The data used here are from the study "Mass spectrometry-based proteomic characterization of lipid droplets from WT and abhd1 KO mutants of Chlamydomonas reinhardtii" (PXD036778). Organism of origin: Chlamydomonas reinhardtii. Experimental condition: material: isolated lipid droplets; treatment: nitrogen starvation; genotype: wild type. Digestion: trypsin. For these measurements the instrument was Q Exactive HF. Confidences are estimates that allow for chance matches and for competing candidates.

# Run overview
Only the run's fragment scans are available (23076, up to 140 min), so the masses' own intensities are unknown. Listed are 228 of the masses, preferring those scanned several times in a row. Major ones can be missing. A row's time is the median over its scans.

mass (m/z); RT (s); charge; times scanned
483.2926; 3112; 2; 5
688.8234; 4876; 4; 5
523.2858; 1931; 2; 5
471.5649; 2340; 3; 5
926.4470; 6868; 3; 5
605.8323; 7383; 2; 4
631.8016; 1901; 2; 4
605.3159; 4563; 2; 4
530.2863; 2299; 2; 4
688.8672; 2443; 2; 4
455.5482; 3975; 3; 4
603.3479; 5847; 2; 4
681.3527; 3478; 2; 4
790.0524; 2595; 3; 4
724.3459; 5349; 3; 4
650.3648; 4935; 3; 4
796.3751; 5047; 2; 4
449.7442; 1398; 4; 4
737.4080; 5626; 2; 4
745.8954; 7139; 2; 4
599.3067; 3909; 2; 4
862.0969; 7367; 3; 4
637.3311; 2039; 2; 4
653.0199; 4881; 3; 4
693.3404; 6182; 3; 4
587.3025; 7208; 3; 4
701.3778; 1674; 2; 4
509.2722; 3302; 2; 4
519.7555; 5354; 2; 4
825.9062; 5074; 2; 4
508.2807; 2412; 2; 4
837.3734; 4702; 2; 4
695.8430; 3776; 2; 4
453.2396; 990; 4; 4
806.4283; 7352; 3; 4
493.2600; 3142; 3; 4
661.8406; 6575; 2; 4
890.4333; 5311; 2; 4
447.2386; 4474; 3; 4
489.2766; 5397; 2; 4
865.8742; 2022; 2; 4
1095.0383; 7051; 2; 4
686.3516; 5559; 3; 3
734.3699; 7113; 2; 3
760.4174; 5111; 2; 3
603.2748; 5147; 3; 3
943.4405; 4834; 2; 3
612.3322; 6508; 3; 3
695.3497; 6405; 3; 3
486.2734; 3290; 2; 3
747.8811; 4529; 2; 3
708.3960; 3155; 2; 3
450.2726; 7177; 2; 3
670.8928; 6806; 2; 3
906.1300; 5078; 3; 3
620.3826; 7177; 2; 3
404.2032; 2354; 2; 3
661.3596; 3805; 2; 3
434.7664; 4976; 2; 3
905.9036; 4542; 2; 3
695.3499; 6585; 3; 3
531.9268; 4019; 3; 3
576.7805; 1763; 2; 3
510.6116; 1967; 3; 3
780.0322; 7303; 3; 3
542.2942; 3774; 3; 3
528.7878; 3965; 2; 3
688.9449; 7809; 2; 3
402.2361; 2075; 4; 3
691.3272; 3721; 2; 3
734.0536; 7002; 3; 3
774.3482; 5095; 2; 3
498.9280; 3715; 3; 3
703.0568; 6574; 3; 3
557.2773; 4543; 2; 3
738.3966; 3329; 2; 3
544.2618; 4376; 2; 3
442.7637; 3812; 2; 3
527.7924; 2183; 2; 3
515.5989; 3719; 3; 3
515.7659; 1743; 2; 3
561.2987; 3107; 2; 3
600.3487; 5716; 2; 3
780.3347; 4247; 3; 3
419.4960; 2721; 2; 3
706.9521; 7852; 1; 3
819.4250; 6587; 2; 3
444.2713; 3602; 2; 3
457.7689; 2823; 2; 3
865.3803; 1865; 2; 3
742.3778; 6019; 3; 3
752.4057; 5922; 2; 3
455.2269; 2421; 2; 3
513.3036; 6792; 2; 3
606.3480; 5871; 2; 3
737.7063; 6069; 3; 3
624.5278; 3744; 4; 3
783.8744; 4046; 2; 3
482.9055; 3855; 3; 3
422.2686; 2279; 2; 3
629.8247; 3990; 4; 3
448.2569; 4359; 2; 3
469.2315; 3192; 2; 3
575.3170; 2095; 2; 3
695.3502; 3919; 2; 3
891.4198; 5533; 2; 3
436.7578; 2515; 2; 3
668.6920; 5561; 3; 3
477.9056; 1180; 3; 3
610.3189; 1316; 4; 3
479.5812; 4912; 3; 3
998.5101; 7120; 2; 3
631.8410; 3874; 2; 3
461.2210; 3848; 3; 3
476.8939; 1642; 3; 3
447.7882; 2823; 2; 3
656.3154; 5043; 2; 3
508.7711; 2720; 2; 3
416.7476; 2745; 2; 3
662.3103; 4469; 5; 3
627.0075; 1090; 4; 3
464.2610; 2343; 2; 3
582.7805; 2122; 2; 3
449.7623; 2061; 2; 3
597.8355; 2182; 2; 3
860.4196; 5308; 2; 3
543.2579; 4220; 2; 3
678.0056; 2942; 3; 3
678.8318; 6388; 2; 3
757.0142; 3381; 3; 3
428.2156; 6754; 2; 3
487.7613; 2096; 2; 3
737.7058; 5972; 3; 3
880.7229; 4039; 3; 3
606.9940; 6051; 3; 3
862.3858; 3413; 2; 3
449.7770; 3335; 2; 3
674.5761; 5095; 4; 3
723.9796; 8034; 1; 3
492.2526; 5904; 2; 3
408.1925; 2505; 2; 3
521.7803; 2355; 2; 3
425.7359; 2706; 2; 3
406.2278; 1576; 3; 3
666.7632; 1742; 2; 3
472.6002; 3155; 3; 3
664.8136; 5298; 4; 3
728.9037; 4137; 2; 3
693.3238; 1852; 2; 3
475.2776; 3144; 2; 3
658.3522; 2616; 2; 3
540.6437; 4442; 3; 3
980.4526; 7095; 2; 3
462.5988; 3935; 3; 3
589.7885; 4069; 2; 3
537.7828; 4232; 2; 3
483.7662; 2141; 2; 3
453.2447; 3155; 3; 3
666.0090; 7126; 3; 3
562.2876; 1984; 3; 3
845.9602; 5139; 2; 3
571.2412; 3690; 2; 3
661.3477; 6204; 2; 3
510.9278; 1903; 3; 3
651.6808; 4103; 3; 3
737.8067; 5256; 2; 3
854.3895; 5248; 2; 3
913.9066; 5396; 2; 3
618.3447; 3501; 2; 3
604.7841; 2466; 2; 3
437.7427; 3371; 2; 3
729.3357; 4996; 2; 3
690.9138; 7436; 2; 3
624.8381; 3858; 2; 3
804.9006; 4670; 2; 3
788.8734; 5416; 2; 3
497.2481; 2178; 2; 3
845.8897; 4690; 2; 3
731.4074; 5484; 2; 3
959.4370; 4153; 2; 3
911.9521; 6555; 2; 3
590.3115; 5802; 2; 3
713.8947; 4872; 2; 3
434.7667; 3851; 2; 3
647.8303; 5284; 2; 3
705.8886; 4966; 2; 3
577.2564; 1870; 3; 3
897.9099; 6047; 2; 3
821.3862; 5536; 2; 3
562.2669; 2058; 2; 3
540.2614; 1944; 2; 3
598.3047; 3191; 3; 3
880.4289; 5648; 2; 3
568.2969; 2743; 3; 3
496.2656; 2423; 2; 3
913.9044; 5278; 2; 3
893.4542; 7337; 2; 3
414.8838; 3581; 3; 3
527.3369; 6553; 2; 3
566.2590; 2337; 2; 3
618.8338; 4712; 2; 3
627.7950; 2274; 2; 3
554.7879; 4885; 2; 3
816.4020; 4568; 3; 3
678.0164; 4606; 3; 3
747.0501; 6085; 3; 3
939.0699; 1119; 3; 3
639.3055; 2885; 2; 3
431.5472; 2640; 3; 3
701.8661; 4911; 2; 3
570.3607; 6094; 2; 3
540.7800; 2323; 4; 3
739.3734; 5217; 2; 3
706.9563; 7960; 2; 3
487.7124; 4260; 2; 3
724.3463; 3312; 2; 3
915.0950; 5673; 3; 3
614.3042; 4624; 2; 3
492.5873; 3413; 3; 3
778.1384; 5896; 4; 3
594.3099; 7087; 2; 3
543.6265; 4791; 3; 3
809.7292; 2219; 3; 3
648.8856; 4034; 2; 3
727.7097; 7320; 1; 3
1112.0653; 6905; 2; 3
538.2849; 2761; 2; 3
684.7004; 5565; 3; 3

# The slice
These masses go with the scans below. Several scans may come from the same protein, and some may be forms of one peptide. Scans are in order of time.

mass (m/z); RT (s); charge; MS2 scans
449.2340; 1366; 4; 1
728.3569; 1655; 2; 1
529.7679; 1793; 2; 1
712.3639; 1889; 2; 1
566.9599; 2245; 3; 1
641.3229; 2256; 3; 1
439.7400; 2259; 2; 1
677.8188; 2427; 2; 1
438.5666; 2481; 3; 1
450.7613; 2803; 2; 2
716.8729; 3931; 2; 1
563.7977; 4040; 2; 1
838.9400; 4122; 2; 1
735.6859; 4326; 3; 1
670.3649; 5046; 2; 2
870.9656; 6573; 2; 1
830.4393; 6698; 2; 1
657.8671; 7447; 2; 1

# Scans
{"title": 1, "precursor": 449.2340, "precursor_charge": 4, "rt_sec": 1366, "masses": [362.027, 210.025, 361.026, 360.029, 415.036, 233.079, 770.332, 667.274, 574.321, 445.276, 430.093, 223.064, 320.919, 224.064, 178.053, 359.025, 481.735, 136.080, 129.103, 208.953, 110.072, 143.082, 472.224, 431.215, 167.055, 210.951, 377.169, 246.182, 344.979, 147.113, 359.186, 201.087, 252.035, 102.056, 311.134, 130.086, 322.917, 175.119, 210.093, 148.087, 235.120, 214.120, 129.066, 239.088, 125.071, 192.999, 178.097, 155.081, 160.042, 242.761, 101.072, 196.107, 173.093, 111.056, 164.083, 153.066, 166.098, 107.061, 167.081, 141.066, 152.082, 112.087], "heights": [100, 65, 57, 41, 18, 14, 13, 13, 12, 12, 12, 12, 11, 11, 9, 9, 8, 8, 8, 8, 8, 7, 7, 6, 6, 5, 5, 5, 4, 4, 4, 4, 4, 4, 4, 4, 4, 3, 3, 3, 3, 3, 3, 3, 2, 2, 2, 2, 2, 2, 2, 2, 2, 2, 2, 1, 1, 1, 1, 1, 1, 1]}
Ranking: {"AAAEQHKAAAEAAEAQVK": "90%"}
Peak annotations: {"574.321": "y5", "445.276": "y4", "129.103": "y1-18", "110.072": "immonium H", "143.082": "b2", "431.215": "b9-17^2", "246.182": "y2", "147.113": "y1", "102.056": "immonium E", "130.086": "y1-17", "214.120": "b3", "125.071": "b2-18", "101.072": "immonium Q", "196.107": "b3-18"}

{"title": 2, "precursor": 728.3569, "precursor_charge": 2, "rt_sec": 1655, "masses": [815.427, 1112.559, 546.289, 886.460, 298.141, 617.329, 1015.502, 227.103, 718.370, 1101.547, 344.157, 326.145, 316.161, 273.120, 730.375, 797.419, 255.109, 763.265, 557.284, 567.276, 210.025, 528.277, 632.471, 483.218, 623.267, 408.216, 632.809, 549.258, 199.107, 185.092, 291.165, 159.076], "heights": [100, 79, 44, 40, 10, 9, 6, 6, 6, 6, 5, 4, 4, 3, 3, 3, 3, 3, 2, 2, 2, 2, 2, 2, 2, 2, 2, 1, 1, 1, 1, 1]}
Ranking: {"SAGGAPEAPTAPSASGK": "99%"}
Peak annotations: {"815.427": "y9", "1112.559": "y12", "546.289": "y6", "886.460": "y10", "298.141": "APE internal", "617.329": "y7", "1015.502": "y11", "227.103": "PE internal", "718.370": "y8", "344.157": "b5", "326.145": "b5-18", "316.161": "a5", "273.120": "b4", "797.419": "y9-18", "255.109": "b4-18", "567.276": "PEAPTA internal", "528.277": "y6-18", "408.216": "y9^2", "199.107": "PT internal", "185.092": "PS internal", "291.165": "y3", "159.076": "b2"}

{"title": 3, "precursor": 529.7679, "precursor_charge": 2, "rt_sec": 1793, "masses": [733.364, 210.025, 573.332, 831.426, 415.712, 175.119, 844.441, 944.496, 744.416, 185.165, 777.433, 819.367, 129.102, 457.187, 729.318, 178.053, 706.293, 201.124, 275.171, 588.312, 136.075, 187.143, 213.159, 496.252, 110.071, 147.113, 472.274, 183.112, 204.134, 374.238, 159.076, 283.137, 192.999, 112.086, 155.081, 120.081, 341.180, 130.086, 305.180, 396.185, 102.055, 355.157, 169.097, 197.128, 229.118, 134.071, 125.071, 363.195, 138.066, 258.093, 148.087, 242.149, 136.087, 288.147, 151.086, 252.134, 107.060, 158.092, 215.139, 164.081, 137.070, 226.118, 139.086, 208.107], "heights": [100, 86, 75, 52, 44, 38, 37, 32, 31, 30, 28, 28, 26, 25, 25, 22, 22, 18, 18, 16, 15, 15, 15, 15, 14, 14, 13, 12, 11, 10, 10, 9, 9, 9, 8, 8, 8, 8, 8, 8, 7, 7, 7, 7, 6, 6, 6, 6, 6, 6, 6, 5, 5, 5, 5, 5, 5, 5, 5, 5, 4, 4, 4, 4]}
Ranking: {"IDPC(cam)GAAVAGK": "99%"}
Peak annotations: {"733.364": "y8", "573.332": "y7", "415.712": "y9^2", "129.102": "y1-18", "457.187": "PC(cam)GAA internal", "201.124": "a2", "275.171": "y3", "147.113": "y1", "204.134": "y2", "374.238": "y4", "130.086": "y1-17", "229.118": "b2", "242.149": "AAV internal"}

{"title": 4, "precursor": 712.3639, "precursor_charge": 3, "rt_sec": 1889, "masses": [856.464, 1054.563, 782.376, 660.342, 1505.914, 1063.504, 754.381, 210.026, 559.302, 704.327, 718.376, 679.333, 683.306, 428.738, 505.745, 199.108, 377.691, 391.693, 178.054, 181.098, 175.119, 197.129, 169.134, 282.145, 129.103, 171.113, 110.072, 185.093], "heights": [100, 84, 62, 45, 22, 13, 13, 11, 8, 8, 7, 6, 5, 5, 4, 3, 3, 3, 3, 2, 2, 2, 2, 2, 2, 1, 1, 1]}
Ranking: {"GRHM(ox)AGGVPTTPTPVTGGAAGAR": "90%"}
Peak annotations: {"856.464": "y10", "1054.563": "y12", "782.376": "b8", "660.342": "y8", "1063.504": "b11-18", "754.381": "a8", "559.302": "y7", "718.376": "y16-17^2", "683.306": "b7", "428.738": "y10^2", "199.108": "PT internal", "391.693": "b8^2", "181.098": "PT-18 internal", "175.119": "y1", "197.129": "VP internal", "169.134": "VP-28 internal", "171.113": "PT-28 internal", "110.072": "immonium H"}

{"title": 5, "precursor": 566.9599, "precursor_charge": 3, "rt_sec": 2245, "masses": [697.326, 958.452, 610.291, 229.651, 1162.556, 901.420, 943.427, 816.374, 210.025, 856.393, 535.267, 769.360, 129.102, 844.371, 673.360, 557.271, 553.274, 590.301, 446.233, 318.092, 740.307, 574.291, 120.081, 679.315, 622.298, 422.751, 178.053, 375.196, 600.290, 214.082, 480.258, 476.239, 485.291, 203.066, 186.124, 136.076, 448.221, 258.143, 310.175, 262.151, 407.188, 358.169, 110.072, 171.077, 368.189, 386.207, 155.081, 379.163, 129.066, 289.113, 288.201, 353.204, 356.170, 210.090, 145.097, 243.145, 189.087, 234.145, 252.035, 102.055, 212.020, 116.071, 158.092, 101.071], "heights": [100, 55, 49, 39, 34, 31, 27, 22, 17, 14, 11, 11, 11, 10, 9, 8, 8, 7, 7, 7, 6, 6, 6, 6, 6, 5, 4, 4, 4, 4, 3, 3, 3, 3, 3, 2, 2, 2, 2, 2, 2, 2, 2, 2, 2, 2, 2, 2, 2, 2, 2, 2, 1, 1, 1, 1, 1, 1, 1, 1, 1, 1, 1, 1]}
Ranking: {"SDDLEKQPLVQAGGKN": "90%"}
Peak annotations: {"816.374": "b7", "673.360": "y7", "557.271": "y6-17", "446.233": "y5", "318.092": "b3", "574.291": "y6", "375.196": "y4", "203.066": "b2", "358.169": "y4-17", "243.145": "y2-18", "102.055": "immonium E", "101.071": "immonium Q"}

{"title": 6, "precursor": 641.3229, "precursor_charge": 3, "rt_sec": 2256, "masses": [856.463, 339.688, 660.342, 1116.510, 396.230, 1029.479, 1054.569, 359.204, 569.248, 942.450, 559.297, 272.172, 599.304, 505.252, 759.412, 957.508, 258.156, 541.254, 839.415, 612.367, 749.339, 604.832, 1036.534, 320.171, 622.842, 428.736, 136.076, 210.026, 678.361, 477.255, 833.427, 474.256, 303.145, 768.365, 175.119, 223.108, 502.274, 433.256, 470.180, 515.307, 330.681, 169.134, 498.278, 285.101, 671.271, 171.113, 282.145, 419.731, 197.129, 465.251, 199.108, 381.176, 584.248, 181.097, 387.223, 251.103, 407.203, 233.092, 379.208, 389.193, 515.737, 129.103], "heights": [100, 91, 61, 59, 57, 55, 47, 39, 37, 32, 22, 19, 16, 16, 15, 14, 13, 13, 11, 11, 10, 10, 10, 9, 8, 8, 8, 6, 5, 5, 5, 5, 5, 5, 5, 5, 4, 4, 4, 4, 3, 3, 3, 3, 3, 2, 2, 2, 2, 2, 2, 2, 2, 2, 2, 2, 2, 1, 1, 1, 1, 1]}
Compared with scan 4, this peptide measures about 213.12 Da lighter. The peaks in common include that scan's y1, y7, y8, y10, y10^2 and y12. Shifted by that mass: that scan's b7 to 470.180 (b5 here), b8 to 569.248 (b6 here).
Ranking: {"HM(ox)AGGVPTTPTPVTGGAAGAR": "99%"}
Peak annotations: {"856.463": "y10", "660.342": "y8", "1054.569": "y12", "569.248": "b6", "559.297": "y7", "505.252": "b6-64", "759.412": "y9", "957.508": "y11", "541.254": "a6", "749.339": "b8-18", "428.736": "y10^2", "175.119": "y1", "502.274": "y6", "470.180": "b5", "330.681": "y8^2", "285.101": "b2", "419.731": "y10-18^2"}

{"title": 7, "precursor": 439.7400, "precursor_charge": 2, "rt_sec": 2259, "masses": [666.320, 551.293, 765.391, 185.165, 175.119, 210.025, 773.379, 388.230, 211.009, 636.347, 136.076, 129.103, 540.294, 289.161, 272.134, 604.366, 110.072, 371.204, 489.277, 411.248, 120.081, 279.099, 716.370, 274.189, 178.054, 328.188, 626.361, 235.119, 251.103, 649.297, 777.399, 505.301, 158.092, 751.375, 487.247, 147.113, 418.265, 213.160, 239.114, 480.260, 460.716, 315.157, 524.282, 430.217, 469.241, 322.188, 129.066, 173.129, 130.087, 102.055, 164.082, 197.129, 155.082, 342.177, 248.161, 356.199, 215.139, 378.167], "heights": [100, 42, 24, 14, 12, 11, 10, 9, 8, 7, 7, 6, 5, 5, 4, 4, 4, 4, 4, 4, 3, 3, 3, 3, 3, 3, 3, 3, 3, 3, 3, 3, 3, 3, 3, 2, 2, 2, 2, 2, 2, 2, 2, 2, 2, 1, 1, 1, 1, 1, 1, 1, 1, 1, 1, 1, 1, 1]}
Ranking: {"LVDYVGGR": "99%"}
Peak annotations: {"666.320": "y6", "551.293": "y5", "765.391": "y7", "185.165": "a2", "175.119": "y1", "388.230": "y4", "136.076": "immonium Y", "289.161": "y3", "272.134": "y3-17", "371.204": "y4-17", "279.099": "DY internal", "328.188": "b3", "251.103": "DY-28 internal", "649.297": "y6-17", "158.092": "y1-17", "213.160": "b2", "378.167": "VDY internal"}

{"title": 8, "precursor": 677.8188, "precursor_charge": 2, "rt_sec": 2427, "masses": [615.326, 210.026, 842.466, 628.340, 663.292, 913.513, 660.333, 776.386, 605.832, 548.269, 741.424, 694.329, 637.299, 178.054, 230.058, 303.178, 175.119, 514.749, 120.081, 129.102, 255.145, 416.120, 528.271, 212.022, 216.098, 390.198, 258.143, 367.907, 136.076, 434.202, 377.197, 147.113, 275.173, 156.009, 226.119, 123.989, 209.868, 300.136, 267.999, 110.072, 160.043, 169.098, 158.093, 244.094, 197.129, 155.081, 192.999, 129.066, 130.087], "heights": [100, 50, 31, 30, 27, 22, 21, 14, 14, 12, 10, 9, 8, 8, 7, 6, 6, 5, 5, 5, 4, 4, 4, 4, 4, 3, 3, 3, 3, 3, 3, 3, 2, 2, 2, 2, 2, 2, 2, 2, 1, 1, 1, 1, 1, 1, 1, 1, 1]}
Ranking: {"AGSFTNLDGTDQK with an M+1 precursor": "99%"}
Peak annotations: {"663.292": "y6", "776.386": "y7", "548.269": "y5", "120.081": "immonium F", "129.102": "y1-18", "216.098": "b3", "390.198": "y3", "258.143": "y2-17", "147.113": "y1", "275.173": "y2", "129.066": "b2", "130.087": "y1-17"}

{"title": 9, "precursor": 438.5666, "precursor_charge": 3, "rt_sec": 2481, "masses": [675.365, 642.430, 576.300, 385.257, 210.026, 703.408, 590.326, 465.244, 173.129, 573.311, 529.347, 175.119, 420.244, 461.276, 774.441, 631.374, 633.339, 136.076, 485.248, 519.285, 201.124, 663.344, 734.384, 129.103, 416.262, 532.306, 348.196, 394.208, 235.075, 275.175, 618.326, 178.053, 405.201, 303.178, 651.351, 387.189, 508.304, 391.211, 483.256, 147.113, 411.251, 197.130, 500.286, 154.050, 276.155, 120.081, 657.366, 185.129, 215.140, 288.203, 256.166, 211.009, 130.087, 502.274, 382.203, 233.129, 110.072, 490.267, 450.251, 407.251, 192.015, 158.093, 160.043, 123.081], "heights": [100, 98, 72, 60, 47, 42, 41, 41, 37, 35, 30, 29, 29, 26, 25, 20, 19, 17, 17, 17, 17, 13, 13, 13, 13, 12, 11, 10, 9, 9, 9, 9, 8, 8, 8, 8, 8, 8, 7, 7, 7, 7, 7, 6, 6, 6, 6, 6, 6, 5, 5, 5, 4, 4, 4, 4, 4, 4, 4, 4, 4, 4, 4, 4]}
Ranking: {"EGKPAPAYDPLR": "99%"}
Peak annotations: {"385.257": "y3", "465.244": "b5-18", "175.119": "y1", "633.339": "b7-18", "136.076": "immonium Y", "663.344": "y5", "734.384": "y6", "394.208": "b4-18", "651.351": "b7", "483.256": "b5", "500.286": "y4", "288.203": "y2", "233.129": "b5-18^2", "158.093": "y1-17"}

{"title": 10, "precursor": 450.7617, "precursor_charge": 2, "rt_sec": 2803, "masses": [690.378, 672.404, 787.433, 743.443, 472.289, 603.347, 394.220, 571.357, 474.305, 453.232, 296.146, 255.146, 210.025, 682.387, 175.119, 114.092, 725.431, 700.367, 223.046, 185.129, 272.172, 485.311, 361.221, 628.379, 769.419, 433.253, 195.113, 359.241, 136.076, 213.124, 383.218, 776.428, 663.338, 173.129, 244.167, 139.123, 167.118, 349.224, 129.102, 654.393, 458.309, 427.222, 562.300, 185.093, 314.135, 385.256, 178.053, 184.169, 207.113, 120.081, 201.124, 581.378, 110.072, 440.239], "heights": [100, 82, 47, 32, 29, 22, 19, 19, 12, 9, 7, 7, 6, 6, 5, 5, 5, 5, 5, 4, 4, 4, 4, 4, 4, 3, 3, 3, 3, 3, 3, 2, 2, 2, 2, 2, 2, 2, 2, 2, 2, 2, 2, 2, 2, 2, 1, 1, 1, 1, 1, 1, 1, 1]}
Ranking: {"IPSELSVR": "99%"}
Peak annotations: {"690.378": "y6", "787.433": "y7", "603.347": "y5", "394.220": "y7^2", "474.305": "y4", "175.119": "y1", "361.221": "y3", "769.419": "y7-18", "173.129": "LS-28 internal", "427.222": "b4", "185.093": "PS internal", "314.135": "PSE internal", "201.124": "LS internal"}

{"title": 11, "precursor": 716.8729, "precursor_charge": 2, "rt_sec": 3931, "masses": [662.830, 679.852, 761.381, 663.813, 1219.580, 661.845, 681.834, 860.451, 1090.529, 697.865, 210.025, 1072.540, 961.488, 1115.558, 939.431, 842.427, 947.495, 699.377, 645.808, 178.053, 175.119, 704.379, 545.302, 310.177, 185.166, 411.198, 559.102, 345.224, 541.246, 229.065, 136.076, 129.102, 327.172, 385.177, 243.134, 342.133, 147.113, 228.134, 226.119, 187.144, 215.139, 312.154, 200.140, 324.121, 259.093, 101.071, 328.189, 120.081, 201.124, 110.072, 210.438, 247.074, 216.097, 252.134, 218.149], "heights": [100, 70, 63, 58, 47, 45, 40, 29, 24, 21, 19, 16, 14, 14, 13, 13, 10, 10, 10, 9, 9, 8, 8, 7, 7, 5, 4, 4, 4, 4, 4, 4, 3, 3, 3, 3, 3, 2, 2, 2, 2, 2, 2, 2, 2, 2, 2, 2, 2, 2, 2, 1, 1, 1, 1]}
Ranking: {"VLEETVSELQER with an M+1 precursor": "99%"}
Peak annotations: {"761.381": "y6", "1219.580": "y10", "860.451": "y7", "1090.529": "y9", "1072.540": "y9-18", "961.488": "y8", "842.427": "y7-18", "175.119": "y1", "545.302": "y4", "185.166": "a2", "101.071": "immonium Q"}

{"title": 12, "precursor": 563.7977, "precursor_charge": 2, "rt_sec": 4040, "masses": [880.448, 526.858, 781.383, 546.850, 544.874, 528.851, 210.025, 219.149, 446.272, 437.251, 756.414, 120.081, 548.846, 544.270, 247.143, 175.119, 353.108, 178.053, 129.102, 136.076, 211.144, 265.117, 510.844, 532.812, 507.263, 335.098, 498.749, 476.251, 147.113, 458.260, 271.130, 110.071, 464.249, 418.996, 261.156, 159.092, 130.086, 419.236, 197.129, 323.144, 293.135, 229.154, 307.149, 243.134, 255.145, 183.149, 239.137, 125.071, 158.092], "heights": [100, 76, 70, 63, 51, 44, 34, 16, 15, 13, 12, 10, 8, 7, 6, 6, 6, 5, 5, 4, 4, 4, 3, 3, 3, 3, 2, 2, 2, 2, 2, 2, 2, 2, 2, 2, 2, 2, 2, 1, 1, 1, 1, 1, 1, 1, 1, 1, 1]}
Ranking: {"FVVGYDTAVR": "90%"}
Peak annotations: {"880.448": "y8", "781.383": "y7", "219.149": "a2", "446.272": "y4", "120.081": "immonium F", "544.270": "y5-17", "247.143": "b2", "175.119": "y1", "136.076": "immonium Y", "158.092": "y1-17"}

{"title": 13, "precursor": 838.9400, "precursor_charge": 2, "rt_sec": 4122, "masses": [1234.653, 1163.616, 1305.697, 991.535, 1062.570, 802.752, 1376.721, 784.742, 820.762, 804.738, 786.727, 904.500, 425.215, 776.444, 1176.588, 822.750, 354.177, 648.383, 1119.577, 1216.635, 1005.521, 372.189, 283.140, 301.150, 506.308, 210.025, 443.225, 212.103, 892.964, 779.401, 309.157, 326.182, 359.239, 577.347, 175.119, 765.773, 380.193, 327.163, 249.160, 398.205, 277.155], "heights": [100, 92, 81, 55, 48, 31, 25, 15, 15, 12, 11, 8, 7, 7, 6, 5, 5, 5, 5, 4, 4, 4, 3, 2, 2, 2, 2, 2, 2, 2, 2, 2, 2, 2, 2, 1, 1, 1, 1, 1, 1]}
Ranking: {"AAGTAAATASQQAAFLAR": "99%"}
Peak annotations: {"1234.653": "y12", "1163.616": "y11", "1305.697": "y13", "991.535": "y9", "1062.570": "y10", "1376.721": "y14", "904.500": "y8", "425.215": "b6-18", "776.444": "y7", "354.177": "b5-18", "648.383": "y6", "1216.635": "y12-18", "372.189": "b5", "283.140": "b4-18", "301.150": "b4", "506.308": "y4", "443.225": "b6", "359.239": "y3", "577.347": "y5", "175.119": "y1"}

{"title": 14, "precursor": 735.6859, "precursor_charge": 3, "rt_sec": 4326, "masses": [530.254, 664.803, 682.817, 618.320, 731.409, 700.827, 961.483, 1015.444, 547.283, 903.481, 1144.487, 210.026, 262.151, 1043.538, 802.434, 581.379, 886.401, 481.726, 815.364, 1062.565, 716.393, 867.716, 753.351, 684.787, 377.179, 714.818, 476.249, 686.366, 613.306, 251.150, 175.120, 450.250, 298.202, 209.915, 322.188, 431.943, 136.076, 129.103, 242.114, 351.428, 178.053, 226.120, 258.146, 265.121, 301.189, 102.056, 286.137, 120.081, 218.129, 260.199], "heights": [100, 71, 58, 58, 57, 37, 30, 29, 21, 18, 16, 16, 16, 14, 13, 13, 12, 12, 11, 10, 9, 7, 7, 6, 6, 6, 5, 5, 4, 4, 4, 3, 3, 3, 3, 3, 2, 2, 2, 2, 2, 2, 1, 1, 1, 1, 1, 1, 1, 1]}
Ranking: {"LHAQYSDAEETGTALAAVDSR": "99%"}
Peak annotations: {"530.254": "y5-17", "618.320": "y6", "731.409": "y7", "1015.444": "b9", "547.283": "y5", "903.481": "y9", "1144.487": "b10", "262.151": "y2", "1043.538": "y11-18", "802.434": "y8", "886.401": "b8", "815.364": "b7", "753.351": "y15^2", "377.179": "y3", "476.249": "y4", "613.306": "b5", "251.150": "b2", "175.120": "y1", "450.250": "b4", "322.188": "b3", "136.076": "immonium Y", "102.056": "immonium E"}

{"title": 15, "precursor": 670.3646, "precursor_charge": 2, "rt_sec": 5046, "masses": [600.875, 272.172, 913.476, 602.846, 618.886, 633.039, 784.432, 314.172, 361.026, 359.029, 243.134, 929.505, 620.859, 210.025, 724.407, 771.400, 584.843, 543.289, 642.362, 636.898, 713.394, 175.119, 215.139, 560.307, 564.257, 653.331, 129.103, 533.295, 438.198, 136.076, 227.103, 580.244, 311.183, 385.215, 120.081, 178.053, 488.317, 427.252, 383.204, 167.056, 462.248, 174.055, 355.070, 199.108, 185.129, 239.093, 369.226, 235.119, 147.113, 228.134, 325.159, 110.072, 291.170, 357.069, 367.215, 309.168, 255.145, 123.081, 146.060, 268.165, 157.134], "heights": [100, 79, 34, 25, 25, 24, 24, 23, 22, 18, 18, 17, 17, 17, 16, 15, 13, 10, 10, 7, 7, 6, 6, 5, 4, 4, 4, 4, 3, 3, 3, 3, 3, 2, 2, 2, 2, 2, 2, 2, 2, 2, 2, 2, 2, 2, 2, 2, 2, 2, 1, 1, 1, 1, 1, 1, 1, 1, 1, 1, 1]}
Ranking: {"LEALEAAVGVDPR": "99%"}
Peak annotations: {"272.172": "y2", "913.476": "y9", "784.432": "y8", "314.172": "b3", "243.134": "b2", "543.289": "y5", "642.362": "y6", "713.394": "y7", "175.119": "y1", "215.139": "a2", "427.252": "b4", "228.134": "AVG internal", "255.145": "y2-17"}

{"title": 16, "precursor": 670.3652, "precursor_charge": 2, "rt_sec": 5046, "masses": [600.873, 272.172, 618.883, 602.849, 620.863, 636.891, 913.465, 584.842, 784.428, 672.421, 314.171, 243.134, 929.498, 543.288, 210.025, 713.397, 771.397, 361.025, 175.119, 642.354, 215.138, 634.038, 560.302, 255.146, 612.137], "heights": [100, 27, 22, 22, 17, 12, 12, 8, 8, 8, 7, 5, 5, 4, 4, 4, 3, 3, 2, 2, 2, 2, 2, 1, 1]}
The same precursor as scan 15 and at about the same time. Shared peaks include that scan's b3, y1, y2, y5, y6, y7, y8 and y9.
Ranking: {"LEALEAAVGVDPR": "99%"}
Peak annotations: {"272.172": "y2", "913.465": "y9", "784.428": "y8", "314.171": "b3", "243.134": "b2", "543.288": "y5", "713.397": "y7", "175.119": "y1", "642.354": "y6", "215.138": "a2", "255.146": "y2-17"}

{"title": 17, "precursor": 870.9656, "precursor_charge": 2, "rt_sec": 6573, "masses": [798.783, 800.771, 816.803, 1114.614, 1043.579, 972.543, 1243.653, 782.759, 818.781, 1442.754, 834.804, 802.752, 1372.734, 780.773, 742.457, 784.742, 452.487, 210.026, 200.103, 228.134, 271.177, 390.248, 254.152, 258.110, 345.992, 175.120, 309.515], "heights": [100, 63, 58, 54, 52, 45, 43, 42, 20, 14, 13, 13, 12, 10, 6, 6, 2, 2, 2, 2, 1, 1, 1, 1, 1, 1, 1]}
Ranking: {"AVGAAQEAATEAIAAAAVR": "90%"}
Peak annotations: {"1114.614": "y12", "1043.579": "y11", "972.543": "y10", "1243.653": "y13", "1442.754": "y15", "742.457": "y8", "200.103": "GAA internal", "228.134": "b3", "175.120": "y1"}

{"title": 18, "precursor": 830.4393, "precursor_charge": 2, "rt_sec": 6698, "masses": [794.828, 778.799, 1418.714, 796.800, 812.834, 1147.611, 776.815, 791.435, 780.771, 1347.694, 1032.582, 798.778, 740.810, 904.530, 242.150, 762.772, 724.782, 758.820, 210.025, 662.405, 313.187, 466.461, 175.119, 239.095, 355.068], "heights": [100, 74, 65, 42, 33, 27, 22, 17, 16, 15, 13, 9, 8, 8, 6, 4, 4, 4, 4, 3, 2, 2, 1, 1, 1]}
Ranking: {"LQAAEDQLEAAFVVR": "99%"}
Peak annotations: {"1418.714": "y13", "1147.611": "y10", "791.435": "y7", "1347.694": "y12", "1032.582": "y9", "904.530": "y8", "242.150": "b2", "662.405": "y6", "313.187": "b3", "175.119": "y1"}

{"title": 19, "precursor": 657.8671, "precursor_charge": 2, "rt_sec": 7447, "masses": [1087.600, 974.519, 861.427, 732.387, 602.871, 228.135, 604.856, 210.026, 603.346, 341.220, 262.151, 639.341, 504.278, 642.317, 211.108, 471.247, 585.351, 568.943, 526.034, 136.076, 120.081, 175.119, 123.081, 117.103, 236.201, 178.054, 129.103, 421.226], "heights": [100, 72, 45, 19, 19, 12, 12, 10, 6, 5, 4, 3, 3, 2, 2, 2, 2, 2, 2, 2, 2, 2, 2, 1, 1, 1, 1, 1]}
Ranking: {"VQLLEEVLESR": "99%"}
Peak annotations: {"1087.600": "y9", "974.519": "y8", "861.427": "y7", "732.387": "y6", "228.135": "b2", "603.346": "y5", "341.220": "b3", "262.151": "y2", "504.278": "y4", "211.108": "b2-17", "471.247": "LEEV internal", "175.119": "y1"}

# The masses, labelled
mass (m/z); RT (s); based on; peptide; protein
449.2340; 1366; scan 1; AAAEQHKAAAEAAEAQVK; Uncharacterized protein (A0A2K3D4C3)
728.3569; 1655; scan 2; SAGGAPEAPTAPSASGK; Uncharacterized protein (A0A2K3D4C3)
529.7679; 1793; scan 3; IDPC(cam)GAAVAGK; Kelch repeat protein (A8IWE8)
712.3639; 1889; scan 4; GRHM(ox)AGGVPTTPTPVTGGAAGAR; Uncharacterized protein (A0A2K3DSE3)
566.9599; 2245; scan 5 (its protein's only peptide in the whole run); SDDLEKQPLVQAGGKN; Sugar phosphate transporter domain-containing protein (A0A2K3DG09) (rests on one peptide)
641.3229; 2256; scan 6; HM(ox)AGGVPTTPTPVTGGAAGAR; Uncharacterized protein (A0A2K3DSE3)
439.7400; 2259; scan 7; LVDYVGGR; Uncharacterized protein (A0A2K3DSE3)
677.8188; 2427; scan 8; AGSFTNLDGTDQK with an M+1 precursor; Kelch repeat protein (A8IWE8)
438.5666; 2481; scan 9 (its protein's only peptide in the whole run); EGKPAPAYDPLR; Uncharacterized protein (A8IS66) (rests on one peptide)
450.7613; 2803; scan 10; IPSELSVR; Uncharacterized protein (A0A2K3DSE3)
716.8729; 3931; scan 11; VLEETVSELQER with an M+1 precursor; Uncharacterized protein (A0A2K3DSE3)
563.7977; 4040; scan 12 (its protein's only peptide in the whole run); FVVGYDTAVR; Cytidyltransferase-like domain-containing protein (A0A2K3DNV8) (rests on one peptide)
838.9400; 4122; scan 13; AAGTAAATASQQAAFLAR; Uncharacterized protein (A0A2K3DSE3)
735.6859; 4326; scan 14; LHAQYSDAEETGTALAAVDSR; Uncharacterized protein (A0A2K3DSE3)
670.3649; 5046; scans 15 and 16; LEALEAAVGVDPR; Uncharacterized protein (A0A2K3DSE3)
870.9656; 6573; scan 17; AVGAAQEAATEAIAAAAVR; Uncharacterized protein (A0A2K3DSE3)
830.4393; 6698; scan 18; LQAAEDQLEAAFVVR; Uncharacterized protein (A0A2K3DSE3)
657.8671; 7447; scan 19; VQLLEEVLESR; Uncharacterized protein (A0A2K3DSE3)

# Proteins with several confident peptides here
- Scans 1 and 2: 2 peptides of Uncharacterized protein (CHLRE_12g525150v5, A0A2K3D4C3). These scans cover residues 112-129 and 389-405 of its 670 residues.
- Scans 3 and 8: 2 peptides of Kelch repeat protein (CHLRE_03g192350v5, A8IWE8). These scans cover residues 10-22 and 212-222 of its 455 residues.
- Scans 4, 6, 7, 10, 11, 13, 14, 15, 16, 17, 18 and 19: 11 peptides of Uncharacterized protein (CHLRE_05g242858v5, A0A2K3DSE3). These scans cover residues 89-96, 123-145, 212-219, 749-761, 1315-1326, 1416-1430, 1756-1774, 1910-1927, 1939-1959 and 2149-2159 of its 2475 residues.